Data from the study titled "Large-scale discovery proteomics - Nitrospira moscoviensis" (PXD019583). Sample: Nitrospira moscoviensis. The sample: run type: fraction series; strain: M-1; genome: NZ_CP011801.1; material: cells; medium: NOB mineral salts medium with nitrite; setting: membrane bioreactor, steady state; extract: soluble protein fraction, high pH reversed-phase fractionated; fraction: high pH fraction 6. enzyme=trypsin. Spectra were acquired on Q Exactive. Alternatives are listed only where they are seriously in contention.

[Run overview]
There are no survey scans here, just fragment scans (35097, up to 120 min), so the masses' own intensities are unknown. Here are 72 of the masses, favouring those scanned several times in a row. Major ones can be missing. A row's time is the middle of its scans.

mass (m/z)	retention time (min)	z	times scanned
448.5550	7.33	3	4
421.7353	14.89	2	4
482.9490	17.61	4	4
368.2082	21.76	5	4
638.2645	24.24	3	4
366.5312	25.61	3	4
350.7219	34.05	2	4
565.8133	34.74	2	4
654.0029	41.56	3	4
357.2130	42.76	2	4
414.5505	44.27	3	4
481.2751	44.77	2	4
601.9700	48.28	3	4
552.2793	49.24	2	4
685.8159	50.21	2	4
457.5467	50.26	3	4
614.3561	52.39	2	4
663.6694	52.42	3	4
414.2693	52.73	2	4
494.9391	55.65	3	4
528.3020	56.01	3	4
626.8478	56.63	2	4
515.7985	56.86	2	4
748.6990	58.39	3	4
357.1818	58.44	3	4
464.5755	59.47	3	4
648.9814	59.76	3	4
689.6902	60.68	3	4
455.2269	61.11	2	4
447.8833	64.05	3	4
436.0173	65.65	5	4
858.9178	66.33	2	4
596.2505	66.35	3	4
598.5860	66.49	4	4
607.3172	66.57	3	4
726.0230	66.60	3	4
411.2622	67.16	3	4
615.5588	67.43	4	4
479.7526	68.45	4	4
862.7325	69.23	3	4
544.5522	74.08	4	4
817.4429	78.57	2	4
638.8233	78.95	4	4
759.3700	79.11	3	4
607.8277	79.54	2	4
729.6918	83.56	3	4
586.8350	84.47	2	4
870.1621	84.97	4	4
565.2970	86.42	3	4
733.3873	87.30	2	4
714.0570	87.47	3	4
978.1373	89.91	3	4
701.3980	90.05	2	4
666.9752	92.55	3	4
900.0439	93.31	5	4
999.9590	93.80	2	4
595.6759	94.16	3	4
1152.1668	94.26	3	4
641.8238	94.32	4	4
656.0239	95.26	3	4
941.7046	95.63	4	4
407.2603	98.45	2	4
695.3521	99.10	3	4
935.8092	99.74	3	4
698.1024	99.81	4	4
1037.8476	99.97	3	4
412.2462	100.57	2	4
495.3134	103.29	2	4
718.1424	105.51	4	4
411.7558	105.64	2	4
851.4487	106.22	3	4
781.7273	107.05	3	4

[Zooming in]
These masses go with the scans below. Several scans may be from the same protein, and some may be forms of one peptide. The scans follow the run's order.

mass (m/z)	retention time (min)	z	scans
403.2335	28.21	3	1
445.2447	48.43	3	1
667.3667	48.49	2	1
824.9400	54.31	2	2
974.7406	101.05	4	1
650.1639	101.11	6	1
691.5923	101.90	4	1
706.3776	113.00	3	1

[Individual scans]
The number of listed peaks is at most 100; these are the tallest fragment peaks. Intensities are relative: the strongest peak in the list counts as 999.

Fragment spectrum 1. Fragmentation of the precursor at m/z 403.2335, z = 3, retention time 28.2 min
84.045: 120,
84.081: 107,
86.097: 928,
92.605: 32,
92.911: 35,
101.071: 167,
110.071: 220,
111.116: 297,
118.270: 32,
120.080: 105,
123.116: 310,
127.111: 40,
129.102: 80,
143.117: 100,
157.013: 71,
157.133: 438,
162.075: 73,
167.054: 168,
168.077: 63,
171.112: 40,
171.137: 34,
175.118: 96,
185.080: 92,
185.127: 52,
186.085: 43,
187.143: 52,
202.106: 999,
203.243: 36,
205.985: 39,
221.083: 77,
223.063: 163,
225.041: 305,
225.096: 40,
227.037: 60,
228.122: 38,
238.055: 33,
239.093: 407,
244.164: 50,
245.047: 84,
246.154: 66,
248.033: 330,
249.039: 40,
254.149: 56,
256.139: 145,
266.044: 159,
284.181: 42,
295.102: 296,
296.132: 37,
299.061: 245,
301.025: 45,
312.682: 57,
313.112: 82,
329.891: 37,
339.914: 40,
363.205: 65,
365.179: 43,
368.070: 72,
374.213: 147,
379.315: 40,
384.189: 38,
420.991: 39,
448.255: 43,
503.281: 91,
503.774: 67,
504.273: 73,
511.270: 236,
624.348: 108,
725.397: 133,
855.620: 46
Interpreted peaks: 175.118: y1+ +R, 246.154: y2+ +A, 374.213: y3+ +Q, 511.270: y4+ +H, 256.139: y4++, 624.348: y5+ +L, 312.682: y5++, 725.397: y6+ +T, 363.205: y6++, 448.255: y8++ +GL, 185.127: b2+ +AL, 503.281: y9-H2O++, 503.774: y9-NH3++, 157.133: a2+, 84.045: Q-NH3 immonium, 86.097: L/I immonium, 101.071: Q immonium, 110.071: H immonium, 504.273: y9-NH3++ iso1
ID: ALQGLTLHQAR
Confidence: confident
Protein: Uncharacterized AAA domain-containing protein ycf46 (NITMOv2_3713, A0A0K2GGL7)

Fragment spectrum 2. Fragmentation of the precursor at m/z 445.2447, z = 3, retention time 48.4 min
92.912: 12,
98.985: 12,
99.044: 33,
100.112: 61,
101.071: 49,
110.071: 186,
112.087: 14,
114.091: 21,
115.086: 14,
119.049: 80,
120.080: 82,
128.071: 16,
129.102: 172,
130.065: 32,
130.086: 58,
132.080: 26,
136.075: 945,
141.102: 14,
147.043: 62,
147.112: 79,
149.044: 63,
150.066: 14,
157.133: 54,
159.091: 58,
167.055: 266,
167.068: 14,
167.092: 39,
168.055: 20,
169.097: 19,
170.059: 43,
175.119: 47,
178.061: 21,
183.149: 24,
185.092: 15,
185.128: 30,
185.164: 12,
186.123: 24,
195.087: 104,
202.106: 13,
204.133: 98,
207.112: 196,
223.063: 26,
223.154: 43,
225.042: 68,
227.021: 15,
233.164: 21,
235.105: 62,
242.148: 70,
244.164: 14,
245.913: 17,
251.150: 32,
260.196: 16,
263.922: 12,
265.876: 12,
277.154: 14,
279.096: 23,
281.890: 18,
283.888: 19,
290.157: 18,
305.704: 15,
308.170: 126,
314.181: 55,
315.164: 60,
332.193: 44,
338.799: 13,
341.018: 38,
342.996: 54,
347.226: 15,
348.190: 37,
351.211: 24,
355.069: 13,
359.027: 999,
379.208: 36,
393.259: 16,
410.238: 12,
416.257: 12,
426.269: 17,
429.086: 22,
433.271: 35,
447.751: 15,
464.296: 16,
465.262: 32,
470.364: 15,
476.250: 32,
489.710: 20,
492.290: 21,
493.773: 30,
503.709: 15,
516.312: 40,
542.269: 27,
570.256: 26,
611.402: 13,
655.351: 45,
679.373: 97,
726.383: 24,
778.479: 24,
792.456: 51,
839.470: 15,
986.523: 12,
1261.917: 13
Interpreted peaks: 147.112: y1+ +K, 204.133: y2+ +G, 332.193: y3+ +Q, 516.312: y5+ +AL, 679.373: y6+ +Y, 792.456: y7+ +I, 465.262: y8++ +H, 493.773: y9++ +G, 235.105: b2+ +YA, 348.190: b3+ +L, 542.269: b5+ +GH, 655.351: b6+ +I, 129.102: y1-H2O+, 130.086: y1-NH3+, 186.123: y2-H2O+, 314.181: y3-H2O+, 315.164: y3-NH3+, 207.112: a2+, 242.148: internal ALG, 308.170: internal LGH, 379.208: internal ALGH, 476.250: internal YALQ, 101.071: Q immonium, 110.071: H immonium, 136.075: Y immonium
ID: YALGHIYALQGK
Confidence: confident
Protein: Putative Type IV pilus biogenesis/stability protein PilW (NITMOv2_3688, A0A0K2GGJ3)

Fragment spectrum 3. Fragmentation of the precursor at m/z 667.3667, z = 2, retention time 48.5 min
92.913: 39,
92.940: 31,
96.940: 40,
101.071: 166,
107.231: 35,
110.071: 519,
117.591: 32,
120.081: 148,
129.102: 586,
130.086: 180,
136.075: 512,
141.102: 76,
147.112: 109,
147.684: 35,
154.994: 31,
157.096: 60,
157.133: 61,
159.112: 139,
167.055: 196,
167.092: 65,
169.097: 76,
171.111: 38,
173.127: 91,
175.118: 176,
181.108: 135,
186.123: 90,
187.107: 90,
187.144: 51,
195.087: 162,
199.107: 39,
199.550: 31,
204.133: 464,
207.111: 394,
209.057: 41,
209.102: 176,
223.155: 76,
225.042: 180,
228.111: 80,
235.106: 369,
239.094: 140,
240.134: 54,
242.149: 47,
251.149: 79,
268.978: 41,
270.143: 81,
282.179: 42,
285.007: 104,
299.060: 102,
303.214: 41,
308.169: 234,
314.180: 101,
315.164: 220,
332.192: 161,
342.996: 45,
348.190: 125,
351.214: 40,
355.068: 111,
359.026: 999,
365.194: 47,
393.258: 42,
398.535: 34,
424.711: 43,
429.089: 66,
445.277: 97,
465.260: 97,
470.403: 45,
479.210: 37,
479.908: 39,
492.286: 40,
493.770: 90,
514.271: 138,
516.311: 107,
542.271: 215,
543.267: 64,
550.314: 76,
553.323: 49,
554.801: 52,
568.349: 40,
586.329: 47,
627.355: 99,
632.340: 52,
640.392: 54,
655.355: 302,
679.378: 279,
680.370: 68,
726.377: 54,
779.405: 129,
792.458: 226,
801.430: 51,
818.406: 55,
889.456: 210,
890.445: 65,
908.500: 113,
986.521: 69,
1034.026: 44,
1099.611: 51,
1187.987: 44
Same neutral mass as scan 2, at another charge and at about the same time. The peaks in common include that scan's y1+, y2+, y3+, y5+, y6+, y7+, y8++ and y9++.
Interpreted peaks: 147.112: y1+ +K, 204.133: y2+ +G, 332.192: y3+ +Q, 445.277: y4+ +L, 516.311: y5+ +A, 679.378: y6+ +Y, 792.458: y7+ +I, 465.260: y8++ +H, 493.770: y9++ +G, 1099.611: y10+ +L, 550.314: y10++, 235.106: b2+ +YA, 348.190: b3+ +L, 542.271: b5+ +GH, 655.355: b6+ +I, 818.406: b7+ +Y, 889.456: b8+ +A, 129.102: y1-H2O+, 130.086: y1-NH3+, 186.123: y2-H2O+, 187.107: y2-NH3+, 314.180: y3-H2O+, 315.164: y3-NH3+, 207.111: a2+, 514.271: a5+, 627.355: a6+, 167.092: internal GH-CO, 171.111: internal LG, 195.087: internal GH, 223.155: internal HI-CO, 242.149: internal LQ, 251.149: internal HI, 308.169: internal LGH, 101.071: Q immonium, 110.071: H immonium, 136.075: Y immonium
ID: YALGHIYALQGK
Confidence: confident
Protein: Putative Type IV pilus biogenesis/stability protein PilW (NITMOv2_3688, A0A0K2GGJ3)

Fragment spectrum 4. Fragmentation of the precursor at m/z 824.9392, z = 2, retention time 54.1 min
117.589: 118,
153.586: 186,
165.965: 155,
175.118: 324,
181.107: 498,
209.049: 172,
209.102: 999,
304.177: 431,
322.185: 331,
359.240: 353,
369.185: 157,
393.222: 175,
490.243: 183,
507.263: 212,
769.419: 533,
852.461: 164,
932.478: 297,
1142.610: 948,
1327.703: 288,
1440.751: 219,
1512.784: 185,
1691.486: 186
Interpreted peaks: 175.118: y1+ +R, 359.240: y3+ +LA, 769.419: y7+, 932.478: y8+ +Y, 1142.610: y10+ +PL, 1327.703: y12+ +AN, 209.102: b2+ +HA, 322.185: b3+ +L, 393.222: b4+ +A, 507.263: b5+ +N, 304.177: b3-H2O+, 490.243: b5-NH3+, 181.107: a2+
ID: HALANPLYPTPDLAR
Confidence: confident
Protein: Putative Type IV pilus biogenesis/stability protein PilW (NITMOv2_3688, A0A0K2GGJ3)

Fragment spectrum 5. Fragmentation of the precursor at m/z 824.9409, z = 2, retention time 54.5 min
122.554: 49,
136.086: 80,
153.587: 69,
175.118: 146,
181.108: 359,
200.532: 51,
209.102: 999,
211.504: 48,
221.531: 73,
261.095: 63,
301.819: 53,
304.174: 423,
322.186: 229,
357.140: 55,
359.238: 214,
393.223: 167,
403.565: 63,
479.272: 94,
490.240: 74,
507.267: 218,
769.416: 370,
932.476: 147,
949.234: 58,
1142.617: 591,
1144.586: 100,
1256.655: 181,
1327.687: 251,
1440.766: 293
The same precursor as scan 4 and at about the same time. Shared peaks include scan 4's b4+, b5+, y1+, y3+, y7+, y8+, y10+ and y12+.
Interpreted peaks: 175.118: y1+ +R, 359.238: y3+ +LA, 769.416: y7+, 932.476: y8+ +Y, 1142.617: y10+ +PL, 1256.655: y11+ +N, 1327.687: y12+ +A, 1440.766: y13+ +L, 209.102: b2+ +HA, 322.186: b3+ +L, 393.223: b4+ +A, 507.267: b5+ +N, 304.174: b3-H2O+, 490.240: b5-NH3+, 181.108: a2+, 479.272: a5+
ID: HALANPLYPTPDLAR
Confidence: confident
Protein: Putative Type IV pilus biogenesis/stability protein PilW (NITMOv2_3688, A0A0K2GGJ3)

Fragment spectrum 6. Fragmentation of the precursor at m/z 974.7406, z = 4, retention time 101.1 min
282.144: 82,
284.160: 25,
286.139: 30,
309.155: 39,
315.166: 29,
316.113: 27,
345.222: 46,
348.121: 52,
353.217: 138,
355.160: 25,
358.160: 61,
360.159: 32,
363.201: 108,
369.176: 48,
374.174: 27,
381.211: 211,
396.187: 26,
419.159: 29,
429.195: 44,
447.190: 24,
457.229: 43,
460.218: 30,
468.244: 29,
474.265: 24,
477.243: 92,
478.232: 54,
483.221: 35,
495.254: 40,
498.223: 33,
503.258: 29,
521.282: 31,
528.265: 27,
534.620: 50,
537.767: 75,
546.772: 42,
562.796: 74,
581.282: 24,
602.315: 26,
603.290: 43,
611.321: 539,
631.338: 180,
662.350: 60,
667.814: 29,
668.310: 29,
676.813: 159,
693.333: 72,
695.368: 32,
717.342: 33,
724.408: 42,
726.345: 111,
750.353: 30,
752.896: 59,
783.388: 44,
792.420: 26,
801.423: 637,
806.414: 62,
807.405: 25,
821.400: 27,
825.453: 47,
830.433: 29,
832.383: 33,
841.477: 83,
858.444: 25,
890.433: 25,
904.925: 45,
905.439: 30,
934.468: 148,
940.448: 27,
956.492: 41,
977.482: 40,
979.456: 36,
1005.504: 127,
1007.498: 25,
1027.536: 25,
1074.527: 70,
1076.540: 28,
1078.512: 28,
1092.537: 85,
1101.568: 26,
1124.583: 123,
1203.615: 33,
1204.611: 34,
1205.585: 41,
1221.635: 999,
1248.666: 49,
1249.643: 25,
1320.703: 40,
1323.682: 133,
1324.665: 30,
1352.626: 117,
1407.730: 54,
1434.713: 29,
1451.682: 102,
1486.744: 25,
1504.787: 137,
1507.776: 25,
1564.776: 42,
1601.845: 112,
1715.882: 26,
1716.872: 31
Interpreted peaks: 345.222: y3+ +LGR, 474.265: y4+ +E, 724.408: y6+ +HL, 825.453: y7+ +T, 956.492: y8+ +M, 1027.536: y9+ +A, 1124.583: y10+ +P, 562.796: y10++, 1221.635: y11+ +P, 611.321: y11++, 1320.703: y12+ +V, 1407.730: y13+ +S, 1504.787: y14+ +P, 752.896: y14++, 1601.845: y15+ +P, 801.423: y15++, 534.620: y15+++, 1715.882: y16+ +N, 858.444: y16++, 521.282: b5+, 693.333: b7+ +GD, 806.414: b8+ +L, 934.468: b9+ +Q, 1005.504: b10+ +A, 503.258: b10++, 1092.537: b11+ +S, 546.772: b11++, 1352.626: b13+ +ME, 676.813: b13++, 1451.682: b14+ +V, 726.345: b14++, 1564.776: b15+ +L, 904.925: b17++ +ED, 940.448: b18++ +A, 1203.615: y11-H2O+, 1204.611: y11-NH3+, 602.315: y11-H2O++, 695.368: y13-H2O++, 792.420: y15-H2O++, 1074.527: b11-H2O+, 537.767: b11-H2O++, 603.290: b12-H2O++, 667.814: b13-H2O++, 717.342: b14-H2O++, 282.144: internal PPS, 284.160: internal PSV, 286.139: internal GDL, 309.155: internal NPP, 315.166: internal TVN, 316.113: internal EDA, 348.121: internal SME, 358.160: internal LED, 360.159: internal MEV, 381.211: internal PPSV, 396.187: internal NPPS, 419.159: internal ASME, 429.195: internal LEDA, 447.190: internal SMEV, 457.229: internal VLED, 668.310: b13-H2O++ iso1, 1716.872: y16+ iso1
ID: ALAHQGDLQASMEVLEDAVTVNPPSVPPAMTHLELGR at M+2
Confidence: confident
Protein: Putative Type IV pilus biogenesis/stability protein PilW (NITMOv2_3688, A0A0K2GGJ3)

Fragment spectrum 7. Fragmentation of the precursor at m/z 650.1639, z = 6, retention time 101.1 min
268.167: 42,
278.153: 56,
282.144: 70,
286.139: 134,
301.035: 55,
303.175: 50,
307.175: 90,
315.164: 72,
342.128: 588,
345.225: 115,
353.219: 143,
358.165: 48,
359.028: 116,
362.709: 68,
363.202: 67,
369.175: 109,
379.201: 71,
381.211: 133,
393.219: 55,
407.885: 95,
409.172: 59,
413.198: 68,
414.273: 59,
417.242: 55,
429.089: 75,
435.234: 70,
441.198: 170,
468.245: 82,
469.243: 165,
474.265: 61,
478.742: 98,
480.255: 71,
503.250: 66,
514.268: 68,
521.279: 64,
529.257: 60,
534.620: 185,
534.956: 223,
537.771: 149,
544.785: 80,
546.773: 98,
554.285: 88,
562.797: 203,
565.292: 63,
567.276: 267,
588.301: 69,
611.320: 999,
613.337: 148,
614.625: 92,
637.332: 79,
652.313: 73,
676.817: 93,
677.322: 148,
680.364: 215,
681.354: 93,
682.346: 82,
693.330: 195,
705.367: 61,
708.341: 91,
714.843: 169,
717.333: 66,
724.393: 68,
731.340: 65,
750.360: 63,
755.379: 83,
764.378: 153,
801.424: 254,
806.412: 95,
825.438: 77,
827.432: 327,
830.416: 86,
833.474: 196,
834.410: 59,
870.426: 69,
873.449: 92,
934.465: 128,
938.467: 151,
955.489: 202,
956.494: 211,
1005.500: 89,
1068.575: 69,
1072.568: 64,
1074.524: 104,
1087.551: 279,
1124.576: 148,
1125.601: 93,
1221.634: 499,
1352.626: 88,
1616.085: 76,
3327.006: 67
Interpreted peaks: 345.225: y3+ +LGR, 474.265: y4+ +E, 362.709: y6++ +HL, 956.494: y8+ +MT, 514.268: y9++ +A, 1124.576: y10+ +P, 562.797: y10++, 1221.634: y11+ +P, 611.320: y11++, 407.885: y11+++, 801.424: y15++, 534.620: y15+++, 393.219: b4+, 521.279: b5+ +Q, 693.330: b7+ +GD, 806.412: b8+ +L, 934.465: b9+ +Q, 1005.500: b10+ +A, 503.250: b10++, 546.773: b11++ +S, 1352.626: b13+ +ME, 676.817: b13++, 554.285: y10-NH3++, 1074.524: b11-H2O+, 537.771: b11-H2O++, 717.333: b14-H2O++, 282.144: internal PPS, 286.139: internal GDL, 315.164: internal TVN, 381.211: internal PPSV, 534.956: y15+++ iso1, 677.322: b13++ iso1
ID: ALAHQGDLQASMEVLEDAVTVNPPSVPPAMTHLELGR at M+2
Confidence: fairly confident
Protein: Putative Type IV pilus biogenesis/stability protein PilW (NITMOv2_3688, A0A0K2GGJ3)

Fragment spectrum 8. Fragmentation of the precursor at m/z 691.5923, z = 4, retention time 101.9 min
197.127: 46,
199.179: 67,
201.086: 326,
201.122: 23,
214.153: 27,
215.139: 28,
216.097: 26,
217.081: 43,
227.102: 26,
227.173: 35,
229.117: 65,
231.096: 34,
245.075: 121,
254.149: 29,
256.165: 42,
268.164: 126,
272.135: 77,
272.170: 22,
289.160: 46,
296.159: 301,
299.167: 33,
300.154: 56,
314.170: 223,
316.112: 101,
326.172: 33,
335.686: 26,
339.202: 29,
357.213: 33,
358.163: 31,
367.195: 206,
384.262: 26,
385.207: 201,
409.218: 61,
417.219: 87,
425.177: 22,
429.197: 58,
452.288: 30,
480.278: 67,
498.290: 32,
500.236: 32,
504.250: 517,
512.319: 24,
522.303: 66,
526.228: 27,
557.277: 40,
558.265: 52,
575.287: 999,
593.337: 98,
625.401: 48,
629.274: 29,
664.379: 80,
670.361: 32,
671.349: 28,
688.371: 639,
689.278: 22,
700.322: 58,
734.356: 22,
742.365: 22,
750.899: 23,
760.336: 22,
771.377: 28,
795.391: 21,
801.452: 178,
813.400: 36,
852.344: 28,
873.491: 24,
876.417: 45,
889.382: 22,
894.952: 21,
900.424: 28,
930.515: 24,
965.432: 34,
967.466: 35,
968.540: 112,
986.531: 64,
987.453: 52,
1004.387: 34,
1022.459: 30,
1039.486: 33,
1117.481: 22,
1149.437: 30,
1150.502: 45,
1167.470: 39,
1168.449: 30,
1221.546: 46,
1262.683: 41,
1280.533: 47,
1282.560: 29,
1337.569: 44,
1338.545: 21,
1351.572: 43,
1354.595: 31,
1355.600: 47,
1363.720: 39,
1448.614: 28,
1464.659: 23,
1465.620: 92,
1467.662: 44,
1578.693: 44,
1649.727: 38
Interpreted peaks: 289.160: y2+ +NR, 417.219: y3+ +Q, 504.250: y4+ +S, 575.287: y5+ +A, 688.371: y6+ +L, 801.452: y7+ +I, 986.531: y9+ +GQ, 1262.683: y11+ +YL, 1363.720: y12+ +T, 750.899: y13++ +H, 201.086: b2+ +EA, 314.170: b3+ +I, 385.207: b4+ +A, 498.290: b5+ +I, 742.365: b7+ +DE, 813.400: b8+ +A, 272.135: y2-NH3+, 557.277: y5-H2O+, 558.265: y5-NH3+, 670.361: y6-H2O+, 671.349: y6-NH3+, 335.686: y6-H2O++, 967.466: y17-NH3++, 296.159: b3-H2O+, 367.195: b4-H2O+, 480.278: b5-H2O+, 795.391: b8-H2O+, 357.213: a4+, 199.179: internal IL-CO, 201.122: internal ID-CO, 216.097: internal SQ, 217.081: internal SE, 227.173: internal IL, 229.117: internal ID, 245.075: internal DE, 256.165: internal AIA, 299.167: internal LGQ, 300.154: internal AID, 316.112: internal DEA, 425.177: internal SEAH, 429.197: internal AIDE
ID: EAIAIDEAYSEAHTYLGQILASQNR
Confidence: confident
Protein: Putative Type IV pilus biogenesis/stability protein PilW (NITMOv2_3688, A0A0K2GGJ3)

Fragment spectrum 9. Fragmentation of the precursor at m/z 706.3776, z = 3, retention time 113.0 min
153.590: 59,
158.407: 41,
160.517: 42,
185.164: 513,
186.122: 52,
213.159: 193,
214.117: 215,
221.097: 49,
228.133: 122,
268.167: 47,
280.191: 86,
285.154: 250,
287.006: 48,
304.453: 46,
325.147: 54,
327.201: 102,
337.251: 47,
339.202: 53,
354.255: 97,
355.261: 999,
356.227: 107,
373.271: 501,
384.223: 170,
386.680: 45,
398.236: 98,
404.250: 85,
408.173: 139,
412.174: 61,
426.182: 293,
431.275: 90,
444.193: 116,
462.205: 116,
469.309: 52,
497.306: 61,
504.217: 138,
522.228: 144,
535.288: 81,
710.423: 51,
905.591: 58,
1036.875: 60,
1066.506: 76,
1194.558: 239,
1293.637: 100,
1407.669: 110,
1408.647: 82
Interpreted peaks: none
ID: none found
Several fragments fit a peptide of similar m/z: IVGGVAVINVGAATETEMKEK [z=3] - 213.159: b2+, 327.201: b4+, 404.250: y3+, 497.306: b6+, 535.288: y4+, 1066.506: y9+, 1293.637: y12+, 1407.669: y13+

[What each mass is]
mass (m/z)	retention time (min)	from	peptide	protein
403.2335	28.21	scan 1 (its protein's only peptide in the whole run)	ALQGLTLHQAR	Uncharacterized AAA domain-containing protein ycf46 (A0A0K2GGL7) (rests on one peptide)
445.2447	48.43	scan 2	YALGHIYALQGK	Putative Type IV pilus biogenesis/stability protein PilW (A0A0K2GGJ3)
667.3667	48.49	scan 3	YALGHIYALQGK	Putative Type IV pilus biogenesis/stability protein PilW (A0A0K2GGJ3)
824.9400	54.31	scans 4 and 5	HALANPLYPTPDLAR	Putative Type IV pilus biogenesis/stability protein PilW (A0A0K2GGJ3)
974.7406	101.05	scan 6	ALAHQGDLQASMEVLEDAVTVNPPSVPPAMTHLELGR at M+2	Putative Type IV pilus biogenesis/stability protein PilW (A0A0K2GGJ3)
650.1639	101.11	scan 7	ALAHQGDLQASMEVLEDAVTVNPPSVPPAMTHLELGR at M+2	Putative Type IV pilus biogenesis/stability protein PilW (A0A0K2GGJ3)
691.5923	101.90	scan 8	EAIAIDEAYSEAHTYLGQILASQNR	Putative Type IV pilus biogenesis/stability protein PilW (A0A0K2GGJ3)
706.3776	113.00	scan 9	unlabelled	-

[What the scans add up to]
- Scans 2, 3, 4, 5, 6, 7 and 8: 4 peptides of Putative Type IV pilus biogenesis/stability protein PilW (NITMOv2_3688, A0A0K2GGJ3). These scans cover residues 83-94, 104-128, 138-152 and 158-194 of its 234 residues.